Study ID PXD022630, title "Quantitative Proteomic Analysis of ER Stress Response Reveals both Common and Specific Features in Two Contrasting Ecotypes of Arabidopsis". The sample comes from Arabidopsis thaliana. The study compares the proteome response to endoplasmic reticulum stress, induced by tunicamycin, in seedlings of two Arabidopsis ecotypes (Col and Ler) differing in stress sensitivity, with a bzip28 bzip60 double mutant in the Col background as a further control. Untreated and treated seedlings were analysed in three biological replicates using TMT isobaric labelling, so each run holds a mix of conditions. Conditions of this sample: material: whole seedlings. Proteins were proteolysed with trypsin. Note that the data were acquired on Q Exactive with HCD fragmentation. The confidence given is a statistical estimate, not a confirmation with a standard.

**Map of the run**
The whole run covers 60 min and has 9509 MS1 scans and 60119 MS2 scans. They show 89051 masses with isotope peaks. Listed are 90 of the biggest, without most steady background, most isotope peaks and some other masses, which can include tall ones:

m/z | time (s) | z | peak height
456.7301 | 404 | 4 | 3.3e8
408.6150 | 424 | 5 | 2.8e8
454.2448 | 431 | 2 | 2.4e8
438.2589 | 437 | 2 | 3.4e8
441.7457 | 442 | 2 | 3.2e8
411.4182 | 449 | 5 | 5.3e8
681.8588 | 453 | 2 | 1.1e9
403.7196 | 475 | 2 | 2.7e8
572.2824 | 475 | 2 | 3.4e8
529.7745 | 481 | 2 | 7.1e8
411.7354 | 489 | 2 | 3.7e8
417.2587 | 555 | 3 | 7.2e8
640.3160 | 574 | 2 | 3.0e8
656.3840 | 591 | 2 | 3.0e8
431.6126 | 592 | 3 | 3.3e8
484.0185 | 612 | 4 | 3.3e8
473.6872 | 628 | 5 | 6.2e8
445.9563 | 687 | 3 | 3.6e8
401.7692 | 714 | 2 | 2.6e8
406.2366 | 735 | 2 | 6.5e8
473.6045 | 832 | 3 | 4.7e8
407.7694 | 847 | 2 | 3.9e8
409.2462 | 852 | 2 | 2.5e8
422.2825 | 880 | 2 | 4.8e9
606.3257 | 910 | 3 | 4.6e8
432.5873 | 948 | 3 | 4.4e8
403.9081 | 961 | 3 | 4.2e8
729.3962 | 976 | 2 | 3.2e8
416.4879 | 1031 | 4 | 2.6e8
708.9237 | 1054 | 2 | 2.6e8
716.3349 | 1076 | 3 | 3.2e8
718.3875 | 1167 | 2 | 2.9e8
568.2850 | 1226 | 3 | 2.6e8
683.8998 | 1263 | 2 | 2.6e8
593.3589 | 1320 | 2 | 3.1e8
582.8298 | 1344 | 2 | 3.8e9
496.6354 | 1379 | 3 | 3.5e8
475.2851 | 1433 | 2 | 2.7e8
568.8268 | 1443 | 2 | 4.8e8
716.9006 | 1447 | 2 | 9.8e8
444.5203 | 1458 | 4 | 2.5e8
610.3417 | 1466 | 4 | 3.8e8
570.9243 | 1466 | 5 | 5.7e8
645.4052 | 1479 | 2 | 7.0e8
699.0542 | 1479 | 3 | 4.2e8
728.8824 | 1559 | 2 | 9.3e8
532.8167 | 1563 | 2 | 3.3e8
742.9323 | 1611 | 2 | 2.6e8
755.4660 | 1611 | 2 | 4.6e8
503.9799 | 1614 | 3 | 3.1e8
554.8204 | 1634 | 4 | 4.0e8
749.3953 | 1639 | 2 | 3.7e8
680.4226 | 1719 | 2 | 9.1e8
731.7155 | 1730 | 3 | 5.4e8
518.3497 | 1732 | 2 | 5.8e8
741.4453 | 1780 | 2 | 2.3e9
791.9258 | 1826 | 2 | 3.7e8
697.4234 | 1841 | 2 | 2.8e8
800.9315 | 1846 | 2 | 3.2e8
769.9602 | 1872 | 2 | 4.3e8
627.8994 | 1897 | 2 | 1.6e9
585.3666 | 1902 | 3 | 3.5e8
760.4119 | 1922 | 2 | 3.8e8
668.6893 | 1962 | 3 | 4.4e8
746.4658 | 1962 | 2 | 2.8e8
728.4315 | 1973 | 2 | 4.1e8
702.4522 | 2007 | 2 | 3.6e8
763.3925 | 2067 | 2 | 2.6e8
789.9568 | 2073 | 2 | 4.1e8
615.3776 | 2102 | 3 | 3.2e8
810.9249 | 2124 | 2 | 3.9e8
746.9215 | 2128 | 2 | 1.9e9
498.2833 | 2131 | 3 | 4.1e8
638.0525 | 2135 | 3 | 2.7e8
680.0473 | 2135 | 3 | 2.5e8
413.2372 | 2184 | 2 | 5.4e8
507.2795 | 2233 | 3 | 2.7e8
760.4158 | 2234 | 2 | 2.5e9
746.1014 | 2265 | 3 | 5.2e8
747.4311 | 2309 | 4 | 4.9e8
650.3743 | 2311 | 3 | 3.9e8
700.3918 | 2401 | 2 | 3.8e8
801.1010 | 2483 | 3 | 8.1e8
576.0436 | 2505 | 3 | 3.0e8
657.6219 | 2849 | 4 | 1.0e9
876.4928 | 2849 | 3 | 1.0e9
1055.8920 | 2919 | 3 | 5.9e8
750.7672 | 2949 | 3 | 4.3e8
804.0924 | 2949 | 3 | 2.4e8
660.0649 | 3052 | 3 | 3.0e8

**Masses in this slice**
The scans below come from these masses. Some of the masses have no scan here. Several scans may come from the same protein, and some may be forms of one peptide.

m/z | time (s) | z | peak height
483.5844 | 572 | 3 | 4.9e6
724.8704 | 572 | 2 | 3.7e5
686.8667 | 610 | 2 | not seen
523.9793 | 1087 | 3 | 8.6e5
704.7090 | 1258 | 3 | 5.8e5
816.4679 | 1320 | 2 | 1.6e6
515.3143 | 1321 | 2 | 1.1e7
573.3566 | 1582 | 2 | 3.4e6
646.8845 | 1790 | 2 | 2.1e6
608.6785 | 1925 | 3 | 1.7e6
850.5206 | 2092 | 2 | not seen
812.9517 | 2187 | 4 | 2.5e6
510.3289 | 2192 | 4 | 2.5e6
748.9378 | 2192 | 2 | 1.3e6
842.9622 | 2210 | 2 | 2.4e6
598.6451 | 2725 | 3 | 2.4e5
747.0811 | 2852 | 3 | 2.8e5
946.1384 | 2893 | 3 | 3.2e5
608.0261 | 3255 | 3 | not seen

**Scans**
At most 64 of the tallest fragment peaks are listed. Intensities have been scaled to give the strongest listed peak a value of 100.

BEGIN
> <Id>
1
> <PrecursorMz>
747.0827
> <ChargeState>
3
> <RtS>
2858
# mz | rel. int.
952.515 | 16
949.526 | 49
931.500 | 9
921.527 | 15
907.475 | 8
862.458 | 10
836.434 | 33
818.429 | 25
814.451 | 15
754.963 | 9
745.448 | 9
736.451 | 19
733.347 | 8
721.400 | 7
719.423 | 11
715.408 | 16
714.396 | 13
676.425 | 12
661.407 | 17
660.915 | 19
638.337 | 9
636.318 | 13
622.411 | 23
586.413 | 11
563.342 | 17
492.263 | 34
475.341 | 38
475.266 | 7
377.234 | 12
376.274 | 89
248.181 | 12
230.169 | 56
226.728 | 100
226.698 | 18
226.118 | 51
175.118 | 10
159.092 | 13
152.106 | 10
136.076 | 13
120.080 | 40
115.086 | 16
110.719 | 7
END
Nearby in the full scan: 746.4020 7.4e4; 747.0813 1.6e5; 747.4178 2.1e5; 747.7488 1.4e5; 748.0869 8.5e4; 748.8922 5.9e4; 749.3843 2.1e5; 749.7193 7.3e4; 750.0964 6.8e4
Annotated peaks: y1 (376.274), y2 (475.341), y3 (622.411), y4 (736.451), y6 (952.515), b1 (377.234), b2 (492.263), b4 (636.318), b6 (836.434), b7 (949.526), y4-NH3 (719.423), b6-H2O (818.429), b7-H2O (931.500), a7 (921.527), internal PQ (226.118), F immonium (120.080), intact tag (230.169)
Call: (+229.16)-FN(+0.98)SGLSLPQLSENFVK(+229.16) [0.99]

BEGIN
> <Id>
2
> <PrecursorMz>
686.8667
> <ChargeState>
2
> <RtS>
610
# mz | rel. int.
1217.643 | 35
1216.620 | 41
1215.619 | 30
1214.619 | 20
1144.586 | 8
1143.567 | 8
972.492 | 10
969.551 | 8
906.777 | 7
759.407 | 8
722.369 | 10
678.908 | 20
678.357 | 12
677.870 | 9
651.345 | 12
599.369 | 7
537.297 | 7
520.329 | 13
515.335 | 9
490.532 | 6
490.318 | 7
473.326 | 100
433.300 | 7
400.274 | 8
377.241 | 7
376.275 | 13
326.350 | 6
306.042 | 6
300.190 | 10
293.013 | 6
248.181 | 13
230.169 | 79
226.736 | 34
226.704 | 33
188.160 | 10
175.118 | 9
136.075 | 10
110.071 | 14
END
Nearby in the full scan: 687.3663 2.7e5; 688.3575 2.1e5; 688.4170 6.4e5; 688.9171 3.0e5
Annotated peaks: y1 (376.275), y2 (433.300), y3 (520.329), b3 (537.297), b4 (651.345), b5 (722.369), precursor-H2O++ (677.870), precursor-NH3++ (678.357), Y immonium (136.075), intact tag (230.169)
Call: (+229.16)-SGYNAMSGK(+229.16) [0.90]

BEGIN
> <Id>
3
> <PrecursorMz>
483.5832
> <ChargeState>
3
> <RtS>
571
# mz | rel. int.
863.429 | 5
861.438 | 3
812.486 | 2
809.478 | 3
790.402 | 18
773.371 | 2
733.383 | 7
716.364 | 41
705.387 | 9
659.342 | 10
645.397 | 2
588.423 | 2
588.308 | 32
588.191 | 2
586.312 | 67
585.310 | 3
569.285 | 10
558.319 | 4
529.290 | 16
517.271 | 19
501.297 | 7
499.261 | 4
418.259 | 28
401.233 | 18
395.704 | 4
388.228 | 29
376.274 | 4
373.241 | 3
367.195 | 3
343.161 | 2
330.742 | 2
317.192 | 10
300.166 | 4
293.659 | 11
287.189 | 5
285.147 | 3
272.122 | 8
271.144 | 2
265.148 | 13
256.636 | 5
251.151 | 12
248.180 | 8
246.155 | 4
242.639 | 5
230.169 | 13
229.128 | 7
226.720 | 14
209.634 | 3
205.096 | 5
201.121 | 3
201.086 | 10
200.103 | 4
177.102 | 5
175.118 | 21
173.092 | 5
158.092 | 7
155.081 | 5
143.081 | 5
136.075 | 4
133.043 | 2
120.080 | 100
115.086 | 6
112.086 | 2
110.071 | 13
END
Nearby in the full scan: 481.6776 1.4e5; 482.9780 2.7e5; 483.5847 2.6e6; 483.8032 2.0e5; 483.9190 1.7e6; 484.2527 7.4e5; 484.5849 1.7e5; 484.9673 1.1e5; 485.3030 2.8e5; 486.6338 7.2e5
Annotated peaks: y1 (175.118), y2 (246.155), y3 (317.192), y4 (388.228), y5 (517.271), y6 (588.308), y7 (659.342), y8 (716.364), y9 (863.429), b1 (287.189), b2 (401.233), b3 (529.290), b4 (586.312), b5 (733.383), b6 (790.402), b7 (861.438), y1-NH3 (158.092), y2-NH3 (229.128), y3-NH3 (300.166), y5-H2O (499.261), b4-NH3 (569.285), b6-NH3 (773.371), a2 (373.241), a3 (501.297), a4 (558.319), a5 (705.387), internal AA-CO (115.086), internal AA (143.081), internal AE-CO (173.092), internal GF-CO (177.102), internal GAA (200.103), internal AE (201.086), internal GF (205.096), internal AAE (272.122), internal AAEA (343.161), R-NH3 immonium (112.086), F immonium (120.080), intact tag (230.169)
Call: (+229.16)-GNQGFGAAEAAAR [0.99]

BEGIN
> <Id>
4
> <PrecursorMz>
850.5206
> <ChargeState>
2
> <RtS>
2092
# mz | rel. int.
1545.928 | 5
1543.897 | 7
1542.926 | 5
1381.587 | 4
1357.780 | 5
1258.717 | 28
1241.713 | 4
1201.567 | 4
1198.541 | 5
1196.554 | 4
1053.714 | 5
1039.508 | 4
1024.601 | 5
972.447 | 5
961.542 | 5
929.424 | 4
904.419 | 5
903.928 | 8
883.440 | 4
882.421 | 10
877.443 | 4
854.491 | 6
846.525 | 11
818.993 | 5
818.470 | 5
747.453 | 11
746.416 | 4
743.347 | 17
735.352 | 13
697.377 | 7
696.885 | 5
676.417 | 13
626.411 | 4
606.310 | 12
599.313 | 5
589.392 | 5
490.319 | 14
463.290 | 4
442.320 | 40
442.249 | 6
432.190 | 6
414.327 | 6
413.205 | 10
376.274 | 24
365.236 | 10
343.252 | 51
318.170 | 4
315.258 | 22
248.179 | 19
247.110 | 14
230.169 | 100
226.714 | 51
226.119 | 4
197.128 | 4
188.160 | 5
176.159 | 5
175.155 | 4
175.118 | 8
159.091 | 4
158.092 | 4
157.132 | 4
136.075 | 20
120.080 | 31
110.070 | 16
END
Annotated peaks: y1 (376.274), y2 (490.319), y3 (589.392), y4 (676.417), y5 (747.453), y6 (846.525), y7 (961.542), y10 (1258.717), y11 (1357.780), b1 (343.252), b2 (442.320), b4 (626.411), b8 (1024.601), y10-NH3 (1241.713), a1 (315.258), a2 (414.327), internal PSLD (413.205), intact tag (230.169)
Call: (+229.16)-IVPSLDVASVNK(+229.16) [0.99]

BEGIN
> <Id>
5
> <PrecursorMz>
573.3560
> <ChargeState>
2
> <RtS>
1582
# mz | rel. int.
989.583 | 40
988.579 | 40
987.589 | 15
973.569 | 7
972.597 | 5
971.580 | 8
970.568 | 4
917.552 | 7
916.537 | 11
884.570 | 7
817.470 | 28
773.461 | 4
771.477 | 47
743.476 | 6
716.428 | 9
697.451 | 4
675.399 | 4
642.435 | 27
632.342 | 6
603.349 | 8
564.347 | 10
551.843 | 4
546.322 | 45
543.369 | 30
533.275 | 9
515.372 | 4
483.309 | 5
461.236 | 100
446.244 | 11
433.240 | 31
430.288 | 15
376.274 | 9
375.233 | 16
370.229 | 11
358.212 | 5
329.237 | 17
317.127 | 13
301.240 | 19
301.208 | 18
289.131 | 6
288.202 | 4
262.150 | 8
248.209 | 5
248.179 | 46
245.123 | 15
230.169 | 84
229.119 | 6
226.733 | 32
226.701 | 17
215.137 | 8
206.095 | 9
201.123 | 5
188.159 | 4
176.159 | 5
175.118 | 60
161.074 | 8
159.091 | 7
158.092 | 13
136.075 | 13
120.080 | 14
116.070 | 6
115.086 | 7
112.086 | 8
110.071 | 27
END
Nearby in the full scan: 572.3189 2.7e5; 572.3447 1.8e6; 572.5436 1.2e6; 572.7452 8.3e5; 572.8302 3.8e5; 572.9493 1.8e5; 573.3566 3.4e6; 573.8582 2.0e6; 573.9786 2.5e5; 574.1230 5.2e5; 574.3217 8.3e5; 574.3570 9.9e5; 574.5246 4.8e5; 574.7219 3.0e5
Annotated peaks: y1 (175.118), y2 (262.150), y3 (375.233), y5 (603.349), y6 (716.428), y7 (817.470), b1 (329.237), b2 (430.288), b3 (543.369), b4 (642.435), b5 (771.477), b6 (884.570), y1-NH3 (158.092), y2-NH3 (245.123), y3-NH3 (358.212), a1 (301.240), a3 (515.372), a5 (743.476), precursor-H2O++ (564.347), R-NH3 immonium (112.086), intact tag (230.169)
Call: (+229.16)-VTLVELSR [0.99]

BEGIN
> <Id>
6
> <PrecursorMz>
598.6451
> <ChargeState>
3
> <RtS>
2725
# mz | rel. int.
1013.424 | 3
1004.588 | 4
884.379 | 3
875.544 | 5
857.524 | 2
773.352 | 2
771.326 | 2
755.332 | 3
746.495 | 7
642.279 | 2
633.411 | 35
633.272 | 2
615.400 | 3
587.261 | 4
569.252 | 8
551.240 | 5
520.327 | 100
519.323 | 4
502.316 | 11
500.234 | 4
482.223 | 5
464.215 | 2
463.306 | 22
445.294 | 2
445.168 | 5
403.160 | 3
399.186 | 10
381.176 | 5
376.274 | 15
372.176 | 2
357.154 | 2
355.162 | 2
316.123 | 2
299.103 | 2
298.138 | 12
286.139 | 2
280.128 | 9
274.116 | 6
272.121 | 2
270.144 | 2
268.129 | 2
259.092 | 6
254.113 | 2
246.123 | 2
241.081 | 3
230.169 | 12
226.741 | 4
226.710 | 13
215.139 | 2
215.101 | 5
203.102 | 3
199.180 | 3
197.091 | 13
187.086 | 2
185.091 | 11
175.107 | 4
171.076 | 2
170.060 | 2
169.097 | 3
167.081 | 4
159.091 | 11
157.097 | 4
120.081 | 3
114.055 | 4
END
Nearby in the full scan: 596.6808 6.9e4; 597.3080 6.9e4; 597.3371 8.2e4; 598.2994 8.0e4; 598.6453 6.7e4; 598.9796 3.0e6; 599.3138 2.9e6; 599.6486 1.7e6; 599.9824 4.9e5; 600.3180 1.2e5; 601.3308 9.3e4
Annotated peaks: none
Call: none found

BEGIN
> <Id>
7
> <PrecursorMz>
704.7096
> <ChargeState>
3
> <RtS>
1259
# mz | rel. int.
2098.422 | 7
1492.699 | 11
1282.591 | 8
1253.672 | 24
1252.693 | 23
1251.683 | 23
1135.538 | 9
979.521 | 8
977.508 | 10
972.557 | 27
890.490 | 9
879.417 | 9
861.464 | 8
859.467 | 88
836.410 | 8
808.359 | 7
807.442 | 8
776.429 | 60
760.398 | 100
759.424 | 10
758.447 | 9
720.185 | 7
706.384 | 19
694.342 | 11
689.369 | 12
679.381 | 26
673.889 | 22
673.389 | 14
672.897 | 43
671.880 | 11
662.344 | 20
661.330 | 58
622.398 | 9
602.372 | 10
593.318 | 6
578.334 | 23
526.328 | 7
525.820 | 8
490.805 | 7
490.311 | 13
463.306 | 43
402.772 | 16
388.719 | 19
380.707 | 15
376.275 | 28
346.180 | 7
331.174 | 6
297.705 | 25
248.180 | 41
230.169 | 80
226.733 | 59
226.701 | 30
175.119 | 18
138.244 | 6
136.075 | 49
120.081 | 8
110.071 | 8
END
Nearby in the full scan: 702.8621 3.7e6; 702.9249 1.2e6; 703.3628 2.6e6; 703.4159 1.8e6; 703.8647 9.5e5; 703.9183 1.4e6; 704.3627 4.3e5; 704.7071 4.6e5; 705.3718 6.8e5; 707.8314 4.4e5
Annotated peaks: y1 (376.275), y2 (463.306), y3 (578.334), y4 (679.381), y5 (776.429), y5++ (388.719), y6 (890.490), y7 (977.508), y9 (1253.672), b4 (661.330), b5 (760.398), b6 (859.467), b7 (972.557), y4-NH3 (662.344), y5-NH3 (759.424), Y immonium (136.075), intact tag (230.169)
Call: (+229.16)-SNTEVVIYSNPTDSK(+229.16) [0.99]

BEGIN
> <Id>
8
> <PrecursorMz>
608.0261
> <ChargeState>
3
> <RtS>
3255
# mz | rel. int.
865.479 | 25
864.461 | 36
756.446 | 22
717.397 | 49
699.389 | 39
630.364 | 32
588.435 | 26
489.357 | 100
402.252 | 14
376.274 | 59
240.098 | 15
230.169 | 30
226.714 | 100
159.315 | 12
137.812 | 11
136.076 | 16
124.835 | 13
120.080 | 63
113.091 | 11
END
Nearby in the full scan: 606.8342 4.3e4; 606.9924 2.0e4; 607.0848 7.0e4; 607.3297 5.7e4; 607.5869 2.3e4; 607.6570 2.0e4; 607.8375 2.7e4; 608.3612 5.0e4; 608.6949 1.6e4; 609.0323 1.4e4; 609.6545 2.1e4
Annotated peaks: y1 (376.274), y2 (489.357), b2 (402.252), b4 (630.364), b5 (717.397), b6 (864.461), b5-H2O (699.389), F immonium (120.080), intact tag (230.169), b6 isotope (865.479)
Call: (+229.16)-TAVESFLEQVLK(+229.16) [0.99]

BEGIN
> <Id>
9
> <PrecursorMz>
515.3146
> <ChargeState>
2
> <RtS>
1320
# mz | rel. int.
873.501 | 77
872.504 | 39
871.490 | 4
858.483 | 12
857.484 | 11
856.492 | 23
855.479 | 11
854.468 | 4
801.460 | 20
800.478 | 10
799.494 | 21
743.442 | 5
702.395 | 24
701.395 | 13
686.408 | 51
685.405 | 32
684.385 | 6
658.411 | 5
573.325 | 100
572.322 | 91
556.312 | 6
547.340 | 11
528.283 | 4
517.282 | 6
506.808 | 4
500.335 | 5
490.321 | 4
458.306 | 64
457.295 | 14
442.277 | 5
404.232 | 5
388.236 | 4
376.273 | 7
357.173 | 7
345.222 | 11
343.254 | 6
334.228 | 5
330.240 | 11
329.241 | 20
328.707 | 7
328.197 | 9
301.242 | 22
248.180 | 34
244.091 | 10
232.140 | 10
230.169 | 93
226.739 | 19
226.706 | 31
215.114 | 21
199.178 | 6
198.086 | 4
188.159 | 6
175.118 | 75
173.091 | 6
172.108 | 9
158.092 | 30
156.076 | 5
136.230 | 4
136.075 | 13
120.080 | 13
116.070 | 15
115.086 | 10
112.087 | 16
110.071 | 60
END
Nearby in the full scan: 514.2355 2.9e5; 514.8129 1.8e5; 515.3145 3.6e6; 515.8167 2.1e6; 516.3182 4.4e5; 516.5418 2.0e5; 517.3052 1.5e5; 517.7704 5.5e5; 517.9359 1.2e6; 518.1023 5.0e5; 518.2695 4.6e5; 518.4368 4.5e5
Annotated peaks: y1 (175.118), y2 (232.140), y3 (345.222), y4 (458.306), y6 (701.395), b1 (329.241), b2 (457.295), b3 (572.322), b4 (685.405), y1-NH3 (158.092), y2-NH3 (215.114), y3-NH3 (328.197), a1 (301.242), internal QD (244.091), internal QDL (357.173), R-NH3 immonium (112.087), intact tag (230.169)
Call: (+229.16)-VQDLLGR [0.99]

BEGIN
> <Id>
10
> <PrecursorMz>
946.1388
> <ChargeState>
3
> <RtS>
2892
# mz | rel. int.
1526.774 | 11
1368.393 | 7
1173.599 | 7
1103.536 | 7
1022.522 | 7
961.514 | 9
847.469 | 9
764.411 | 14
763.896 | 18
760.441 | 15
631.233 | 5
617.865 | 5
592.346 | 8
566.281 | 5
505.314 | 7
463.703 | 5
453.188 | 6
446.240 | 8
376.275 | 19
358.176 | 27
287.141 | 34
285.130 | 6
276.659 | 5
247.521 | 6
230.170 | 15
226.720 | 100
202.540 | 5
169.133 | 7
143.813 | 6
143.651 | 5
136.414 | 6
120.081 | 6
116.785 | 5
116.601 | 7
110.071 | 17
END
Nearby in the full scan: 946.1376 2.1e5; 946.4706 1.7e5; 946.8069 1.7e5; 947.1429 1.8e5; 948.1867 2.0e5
Annotated peaks: y1 (376.275), y2 (505.314), y3 (592.346), y5 (760.441), y6 (847.469), y7 (961.514), y12 (1526.774), y12++ (763.896), b2 (287.141), b3 (358.176), internal FH (285.130), internal PPEEL (566.281), H immonium (110.071), F immonium (120.081), intact tag (230.170)
Call: (+42.01)-MLAIFHEAFAHPPEELNSPASEK(+229.16) [0.90]

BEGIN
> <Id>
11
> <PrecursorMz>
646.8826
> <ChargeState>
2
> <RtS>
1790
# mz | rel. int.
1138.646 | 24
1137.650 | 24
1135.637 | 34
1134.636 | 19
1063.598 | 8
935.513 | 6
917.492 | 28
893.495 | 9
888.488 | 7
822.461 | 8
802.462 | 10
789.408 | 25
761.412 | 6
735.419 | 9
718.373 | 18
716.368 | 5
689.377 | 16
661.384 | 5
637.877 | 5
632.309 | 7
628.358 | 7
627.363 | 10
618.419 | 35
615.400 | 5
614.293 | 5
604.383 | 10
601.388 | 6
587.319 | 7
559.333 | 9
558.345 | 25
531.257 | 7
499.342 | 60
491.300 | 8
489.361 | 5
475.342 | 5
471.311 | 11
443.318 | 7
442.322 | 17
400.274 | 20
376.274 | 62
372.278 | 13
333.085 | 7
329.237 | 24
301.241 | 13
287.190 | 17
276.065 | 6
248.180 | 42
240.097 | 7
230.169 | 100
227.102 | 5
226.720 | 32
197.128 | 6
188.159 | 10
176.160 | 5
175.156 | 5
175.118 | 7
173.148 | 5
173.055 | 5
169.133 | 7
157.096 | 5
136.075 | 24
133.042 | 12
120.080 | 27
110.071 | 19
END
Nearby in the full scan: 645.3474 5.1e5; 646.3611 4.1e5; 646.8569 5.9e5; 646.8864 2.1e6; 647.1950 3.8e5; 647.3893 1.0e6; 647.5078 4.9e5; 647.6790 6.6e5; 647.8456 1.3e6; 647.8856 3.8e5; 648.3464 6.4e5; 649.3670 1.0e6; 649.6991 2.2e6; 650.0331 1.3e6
Annotated peaks: y1 (376.274), y2 (491.300), y3 (604.383), y4 (735.419), y5 (822.461), y6 (893.495), b1 (287.190), b2 (400.274), b3 (471.311), b4 (558.345), b5 (689.377), b6 (802.462), b7 (917.492), a2 (372.278), a3 (443.318), a5 (661.384), precursor-H2O++ (637.877), intact tag (230.169)
Call: (+229.16)-GLASMLDK(+229.16) [0.99]

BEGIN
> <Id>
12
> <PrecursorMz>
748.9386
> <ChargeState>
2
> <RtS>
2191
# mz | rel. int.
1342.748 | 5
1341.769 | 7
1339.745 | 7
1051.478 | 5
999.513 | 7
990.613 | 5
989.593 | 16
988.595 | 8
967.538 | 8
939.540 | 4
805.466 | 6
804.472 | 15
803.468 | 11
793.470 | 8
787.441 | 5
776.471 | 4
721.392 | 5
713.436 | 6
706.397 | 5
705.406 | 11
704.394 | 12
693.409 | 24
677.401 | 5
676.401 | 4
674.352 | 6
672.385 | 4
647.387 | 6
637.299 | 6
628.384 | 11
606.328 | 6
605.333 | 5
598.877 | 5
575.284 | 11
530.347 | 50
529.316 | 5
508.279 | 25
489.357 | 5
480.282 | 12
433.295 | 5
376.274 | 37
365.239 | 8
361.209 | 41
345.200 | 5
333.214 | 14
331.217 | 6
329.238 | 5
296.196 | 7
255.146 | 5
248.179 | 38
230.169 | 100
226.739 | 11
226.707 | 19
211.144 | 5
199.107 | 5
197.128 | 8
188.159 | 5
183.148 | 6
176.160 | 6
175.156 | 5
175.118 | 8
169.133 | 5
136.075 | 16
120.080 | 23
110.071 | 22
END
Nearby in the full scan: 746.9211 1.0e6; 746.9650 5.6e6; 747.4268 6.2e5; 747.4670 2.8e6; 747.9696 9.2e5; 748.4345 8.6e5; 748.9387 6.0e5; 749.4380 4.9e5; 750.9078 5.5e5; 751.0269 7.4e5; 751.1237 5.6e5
Annotated peaks: y1 (376.274), y2 (433.295), y4 (693.409), b1 (329.238), b5 (705.406), b6 (804.472), y4-NH3 (676.401), a5 (677.401), a6 (776.471), intact tag (230.169), b6 isotope (805.466)
Call: (+229.16)-VTSTSVLM(+15.99)GK(+229.16) [0.90]
Likely also present: (+229.16)-MFPVVYPGK(+229.16) (2+, m/z 748.44): b2 (508.279), y3 (530.347), b3 (605.333), b4 (704.394), b5 (803.468), y7 (988.595)

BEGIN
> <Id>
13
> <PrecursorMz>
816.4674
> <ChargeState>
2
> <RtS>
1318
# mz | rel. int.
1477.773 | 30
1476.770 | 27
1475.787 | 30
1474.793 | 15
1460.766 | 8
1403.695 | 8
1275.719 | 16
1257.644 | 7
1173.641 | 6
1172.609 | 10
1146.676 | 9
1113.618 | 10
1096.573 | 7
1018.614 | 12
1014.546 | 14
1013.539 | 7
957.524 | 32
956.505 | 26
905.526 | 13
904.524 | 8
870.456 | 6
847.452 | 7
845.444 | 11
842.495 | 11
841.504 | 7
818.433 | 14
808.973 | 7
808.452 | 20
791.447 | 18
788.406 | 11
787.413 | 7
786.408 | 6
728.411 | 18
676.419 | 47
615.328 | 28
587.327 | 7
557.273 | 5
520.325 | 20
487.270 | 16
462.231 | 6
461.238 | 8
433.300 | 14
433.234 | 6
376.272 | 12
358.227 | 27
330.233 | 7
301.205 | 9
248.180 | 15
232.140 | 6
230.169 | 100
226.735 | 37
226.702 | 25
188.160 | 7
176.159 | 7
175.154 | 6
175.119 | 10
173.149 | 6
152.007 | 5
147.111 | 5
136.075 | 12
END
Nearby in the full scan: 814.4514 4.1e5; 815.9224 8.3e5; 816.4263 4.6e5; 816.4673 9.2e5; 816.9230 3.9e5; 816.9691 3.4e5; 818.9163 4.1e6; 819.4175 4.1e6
Annotated peaks: y1 (376.272), y2 (433.300), y3 (520.325), y5 (676.419), y6 (791.447), y7 (904.524), b1 (358.227), b2 (487.270), b3 (615.328), b4 (728.411), b5 (841.504), b6 (956.505), b7 (1013.539), a1 (330.233), a3 (587.327), intact tag (230.169)
Call: (+229.16)-QEQLLDGVSGK(+229.16) [0.99]

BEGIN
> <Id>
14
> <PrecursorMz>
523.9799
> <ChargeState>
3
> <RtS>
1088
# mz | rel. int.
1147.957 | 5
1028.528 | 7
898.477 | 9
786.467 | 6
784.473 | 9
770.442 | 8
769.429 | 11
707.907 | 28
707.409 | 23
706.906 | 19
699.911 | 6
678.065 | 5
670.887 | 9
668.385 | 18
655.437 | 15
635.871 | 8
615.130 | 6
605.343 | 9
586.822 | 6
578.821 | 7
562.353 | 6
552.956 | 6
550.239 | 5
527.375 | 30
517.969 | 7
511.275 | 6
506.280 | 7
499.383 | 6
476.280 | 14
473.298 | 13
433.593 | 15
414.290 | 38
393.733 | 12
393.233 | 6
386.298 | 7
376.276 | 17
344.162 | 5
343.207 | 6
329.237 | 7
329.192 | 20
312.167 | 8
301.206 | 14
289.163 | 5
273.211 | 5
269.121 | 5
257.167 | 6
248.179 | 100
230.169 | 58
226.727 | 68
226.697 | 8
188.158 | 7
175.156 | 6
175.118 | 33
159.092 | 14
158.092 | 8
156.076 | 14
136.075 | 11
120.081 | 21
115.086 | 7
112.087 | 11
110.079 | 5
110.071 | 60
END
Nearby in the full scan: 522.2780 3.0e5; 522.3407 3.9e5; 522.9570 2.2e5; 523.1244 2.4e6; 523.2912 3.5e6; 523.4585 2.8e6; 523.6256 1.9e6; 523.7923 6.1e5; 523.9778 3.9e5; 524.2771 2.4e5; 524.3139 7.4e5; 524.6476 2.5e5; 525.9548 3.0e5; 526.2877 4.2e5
Annotated peaks: y1 (175.118), y3 (329.192), y6++ (343.207), y7++ (393.733), y10++ (578.821), b1 (301.206), b2 (414.290), b3 (527.375), b4 (655.437), b5 (784.473), y1-NH3 (158.092), y3-NH3 (312.167), y6-NH3 (668.385), y7-NH3 (769.429), y8-NH3 (898.477), a1 (273.211), a2 (386.298), a3 (499.383), precursor-H2O+++ (517.969), R-NH3 immonium (112.087), intact tag (230.169), y7-NH3 isotope (770.442)
Call: (+229.16)-ALLQETSLRPGR [0.99]

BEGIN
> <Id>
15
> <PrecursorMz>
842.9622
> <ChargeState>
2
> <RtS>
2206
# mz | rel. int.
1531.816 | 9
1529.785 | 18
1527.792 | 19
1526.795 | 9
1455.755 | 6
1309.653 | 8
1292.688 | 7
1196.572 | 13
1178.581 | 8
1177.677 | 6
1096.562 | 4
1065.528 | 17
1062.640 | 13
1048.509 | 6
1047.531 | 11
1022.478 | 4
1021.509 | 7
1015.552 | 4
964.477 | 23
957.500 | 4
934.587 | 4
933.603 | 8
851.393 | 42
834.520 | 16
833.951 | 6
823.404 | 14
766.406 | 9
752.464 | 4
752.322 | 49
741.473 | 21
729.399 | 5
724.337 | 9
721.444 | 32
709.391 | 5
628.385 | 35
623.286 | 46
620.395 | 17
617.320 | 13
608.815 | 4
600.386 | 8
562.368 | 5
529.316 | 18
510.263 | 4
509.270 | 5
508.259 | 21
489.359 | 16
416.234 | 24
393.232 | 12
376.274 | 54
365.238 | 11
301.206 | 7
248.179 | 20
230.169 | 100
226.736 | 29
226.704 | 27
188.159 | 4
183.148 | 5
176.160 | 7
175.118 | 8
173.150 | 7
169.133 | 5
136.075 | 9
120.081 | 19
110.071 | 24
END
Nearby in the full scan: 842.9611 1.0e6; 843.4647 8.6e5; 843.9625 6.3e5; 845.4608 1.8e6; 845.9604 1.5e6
Annotated peaks: y1 (376.274), y2 (489.359), y3 (620.395), y4 (721.444), y5 (834.520), y6 (933.603), y7 (1062.640), y8 (1177.677), y9 (1292.688), b1 (393.232), b2 (508.259), b3 (623.286), b4 (752.322), b5 (851.393), b6 (964.477), b7 (1065.528), b8 (1196.572), b9 (1309.653), b7-H2O (1047.531), a1 (365.238), a4 (724.337), a5 (823.404), precursor-H2O++ (833.951), Y immonium (136.075), intact tag (230.169), b2 isotope (509.270)
Call: (+229.16)-YDDEVITMLK(+229.16) [0.99]

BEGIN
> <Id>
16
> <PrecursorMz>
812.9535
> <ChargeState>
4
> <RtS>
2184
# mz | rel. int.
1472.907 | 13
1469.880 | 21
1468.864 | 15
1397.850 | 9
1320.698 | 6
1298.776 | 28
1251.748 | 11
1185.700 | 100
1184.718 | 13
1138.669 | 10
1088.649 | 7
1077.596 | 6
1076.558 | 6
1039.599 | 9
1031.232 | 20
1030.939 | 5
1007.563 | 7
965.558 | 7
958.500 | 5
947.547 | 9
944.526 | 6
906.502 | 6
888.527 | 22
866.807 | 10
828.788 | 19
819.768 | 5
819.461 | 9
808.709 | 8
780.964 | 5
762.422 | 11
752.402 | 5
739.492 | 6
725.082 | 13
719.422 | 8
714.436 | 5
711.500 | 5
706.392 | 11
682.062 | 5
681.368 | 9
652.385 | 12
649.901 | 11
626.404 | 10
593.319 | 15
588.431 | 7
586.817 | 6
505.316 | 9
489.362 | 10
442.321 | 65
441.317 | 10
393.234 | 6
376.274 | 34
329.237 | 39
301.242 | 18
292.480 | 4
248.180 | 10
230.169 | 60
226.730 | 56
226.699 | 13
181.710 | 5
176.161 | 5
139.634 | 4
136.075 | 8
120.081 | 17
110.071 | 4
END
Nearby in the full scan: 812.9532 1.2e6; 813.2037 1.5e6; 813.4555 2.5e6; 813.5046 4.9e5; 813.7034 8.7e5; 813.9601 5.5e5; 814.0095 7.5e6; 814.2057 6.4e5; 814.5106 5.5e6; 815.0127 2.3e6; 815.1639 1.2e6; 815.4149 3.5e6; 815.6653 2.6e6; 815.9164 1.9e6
Annotated peaks: y1 (376.274), y2 (505.316), y3 (652.385), y6 (965.558), y9 (1320.698), y12++ (944.526), y13+++ (682.062), y14+++ (725.082), b1 (393.234), b3 (593.319), b4 (706.392), b5 (819.461), b7 (947.547), b8 (1076.558), b10++ (681.368), b18+++ (828.788), b21+++ (958.500), y7-NH3 (1077.596), precursor-NH3++++ (808.709), F immonium (120.081), Y immonium (136.075), intact tag (230.169)
Call: (+229.16)-YAELLGAEERPLK(+229.16)PEEAELFEK(+229.16) [0.99]

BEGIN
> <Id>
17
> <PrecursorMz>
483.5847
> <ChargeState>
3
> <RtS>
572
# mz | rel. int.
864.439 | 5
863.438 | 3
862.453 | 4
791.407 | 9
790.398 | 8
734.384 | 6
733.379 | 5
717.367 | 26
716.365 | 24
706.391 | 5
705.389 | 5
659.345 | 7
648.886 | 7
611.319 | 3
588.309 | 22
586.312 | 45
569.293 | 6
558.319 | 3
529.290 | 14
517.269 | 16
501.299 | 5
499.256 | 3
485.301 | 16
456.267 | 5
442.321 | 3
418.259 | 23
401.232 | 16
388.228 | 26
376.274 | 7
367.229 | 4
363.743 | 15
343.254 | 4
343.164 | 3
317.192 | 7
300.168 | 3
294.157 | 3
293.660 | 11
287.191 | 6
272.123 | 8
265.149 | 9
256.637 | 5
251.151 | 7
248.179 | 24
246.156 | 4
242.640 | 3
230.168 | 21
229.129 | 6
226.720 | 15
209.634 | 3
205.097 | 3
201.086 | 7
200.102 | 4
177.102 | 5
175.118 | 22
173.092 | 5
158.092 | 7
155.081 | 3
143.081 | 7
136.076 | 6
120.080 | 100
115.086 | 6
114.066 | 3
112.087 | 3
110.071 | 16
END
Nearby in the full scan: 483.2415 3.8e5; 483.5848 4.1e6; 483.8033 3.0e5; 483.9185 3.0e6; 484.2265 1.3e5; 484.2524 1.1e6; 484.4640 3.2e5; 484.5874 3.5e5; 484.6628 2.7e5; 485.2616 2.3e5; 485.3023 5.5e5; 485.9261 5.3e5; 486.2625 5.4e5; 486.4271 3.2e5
The same precursor as scan 3 and at about the same time. Recurring here: scan 3's y2, y3, y4, y5, y6, y7, y8 and y9.
Annotated peaks: y1 (175.118), y2 (246.156), y3 (317.192), y4 (388.228), y5 (517.269), y6 (588.309), y7 (659.345), y8 (716.365), y9 (863.438), b1 (287.191), b2 (401.232), b3 (529.290), b4 (586.312), b5 (733.379), b6 (790.398), y1-NH3 (158.092), y2-NH3 (229.129), y3-NH3 (300.168), y5-H2O (499.256), a3 (501.299), a4 (558.319), a5 (705.389), internal AA-CO (115.086), internal AA (143.081), internal AE-CO (173.092), internal GF-CO (177.102), internal GAA (200.102), internal AE (201.086), internal GF (205.097), internal AAE (272.123), internal AAEA (343.164), R-NH3 immonium (112.087), F immonium (120.080), intact tag (230.168)
Call: (+229.16)-GNQGFGAAEAAAR [0.99]

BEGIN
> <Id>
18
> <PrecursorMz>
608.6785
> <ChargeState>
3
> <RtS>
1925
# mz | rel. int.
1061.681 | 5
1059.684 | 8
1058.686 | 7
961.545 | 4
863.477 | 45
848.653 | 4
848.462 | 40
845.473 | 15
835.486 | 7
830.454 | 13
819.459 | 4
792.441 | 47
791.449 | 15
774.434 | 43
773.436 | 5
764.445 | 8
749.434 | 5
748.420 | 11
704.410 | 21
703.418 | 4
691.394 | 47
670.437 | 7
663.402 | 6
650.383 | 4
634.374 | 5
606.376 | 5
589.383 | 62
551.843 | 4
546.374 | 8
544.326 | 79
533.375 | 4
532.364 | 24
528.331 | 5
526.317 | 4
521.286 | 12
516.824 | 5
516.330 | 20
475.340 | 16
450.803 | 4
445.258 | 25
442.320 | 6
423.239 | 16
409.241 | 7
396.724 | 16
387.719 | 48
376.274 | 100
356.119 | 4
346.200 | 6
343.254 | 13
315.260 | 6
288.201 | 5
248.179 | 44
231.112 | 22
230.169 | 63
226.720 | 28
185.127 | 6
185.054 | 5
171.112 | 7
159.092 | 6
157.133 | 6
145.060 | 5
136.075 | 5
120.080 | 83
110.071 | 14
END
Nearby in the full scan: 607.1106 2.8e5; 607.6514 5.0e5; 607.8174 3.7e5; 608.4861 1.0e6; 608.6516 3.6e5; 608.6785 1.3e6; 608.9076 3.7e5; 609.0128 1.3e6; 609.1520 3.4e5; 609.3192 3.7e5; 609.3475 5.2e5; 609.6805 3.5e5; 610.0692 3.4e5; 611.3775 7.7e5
Annotated peaks: y1 (376.274), y2 (475.340), y3 (532.364), y4 (589.383), y5 (704.410), y6 (791.449), y7 (848.462), y8 (961.545), b3 (445.258), b4 (544.326), b5 (691.394), b6 (792.441), b7 (863.477), y6-H2O (773.436), y7-H2O (830.454), b4-H2O (526.317), b6-H2O (774.434), b7-H2O (845.473), a4 (516.330), a5 (663.402), a6 (764.445), a7 (835.486), internal GS (145.060), internal AL-CO (157.133), internal LG (171.112), internal AL (185.127), F immonium (120.080), intact tag (230.169), y3 isotope (533.375)
Call: (+229.16)-AGSVFTALGSDGGVK(+229.16) [0.99]

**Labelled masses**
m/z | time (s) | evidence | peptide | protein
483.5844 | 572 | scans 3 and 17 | (+229.16)-GNQGFGAAEAAAR | BXL1
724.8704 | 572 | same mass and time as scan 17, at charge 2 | (+229.16)-GNQGFGAAEAAAR | BXL1
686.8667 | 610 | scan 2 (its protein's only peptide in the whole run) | (+229.16)-SGYNAMSGK(+229.16) | CPN60A2 (rests on one peptide)
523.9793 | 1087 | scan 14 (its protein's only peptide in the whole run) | (+229.16)-ALLQETSLRPGR | ALKBH1C (rests on one peptide)
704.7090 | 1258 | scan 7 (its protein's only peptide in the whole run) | (+229.16)-SNTEVVIYSNPTDSK(+229.16) | PRP3 (rests on one peptide)
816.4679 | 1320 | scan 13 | (+229.16)-QEQLLDGVSGK(+229.16) | SPPA
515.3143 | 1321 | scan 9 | (+229.16)-VQDLLGR | BXL1
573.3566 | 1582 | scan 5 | (+229.16)-VTLVELSR | SPPA
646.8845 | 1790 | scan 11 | (+229.16)-GLASMLDK(+229.16) | CKB2
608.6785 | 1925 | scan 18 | (+229.16)-AGSVFTALGSDGGVK(+229.16) | AT4g27450/F27G19_50 (Q93V62)
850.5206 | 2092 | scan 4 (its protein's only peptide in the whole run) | (+229.16)-IVPSLDVASVNK(+229.16) | AT3g25550/MWL2_17 (Q9LSU9) (rests on one peptide)
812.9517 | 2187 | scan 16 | (+229.16)-YAELLGAEERPLK(+229.16)PEEAELFEK(+229.16) | SPPA
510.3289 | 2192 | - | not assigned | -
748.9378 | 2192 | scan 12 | (+229.16)-VTSTSVLM(+15.99)GK(+229.16) | CKB2
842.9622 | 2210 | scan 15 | (+229.16)-YDDEVITMLK(+229.16) | SPPA
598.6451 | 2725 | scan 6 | not assigned | -
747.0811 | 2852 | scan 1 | (+229.16)-FN(+0.98)SGLSLPQLSENFVK(+229.16) | SPPA
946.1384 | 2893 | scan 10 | (+42.01)-MLAIFHEAFAHPPEELNSPASEK(+229.16) | AT4g27450/F27G19_50 (Q93V62)
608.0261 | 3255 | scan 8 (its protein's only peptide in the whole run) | (+229.16)-TAVESFLEQVLK(+229.16) | DGK5 (rests on one peptide)

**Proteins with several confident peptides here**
- Scans 1, 5, 13, 15 and 16: 5 peptides of Serine protease SPPA, chloroplastic (SPPA, Q9C9C0). These scans cover residues 76-86, 144-159, 331-340, 511-532 and 601-608 of its 677 residues.
- Scans 3, 9 and 17: 2 peptides of Beta-D-xylosidase 1 (BXL1, Q9FGY1). These scans cover residues 60-66 and 470-482 of its 774 residues.
- Scans 10 and 18: 2 peptides of AT4g27450/F27G19_50 (At4g27450, Q93V62). These scans cover residues 1-23 and 144-158 of its 250 residues.
- Scans 11 and 12: 2 peptides of Casein kinase II subunit beta-2 (CKB2, P40229). These scans cover residues 42-51 and 180-187 of its 282 residues.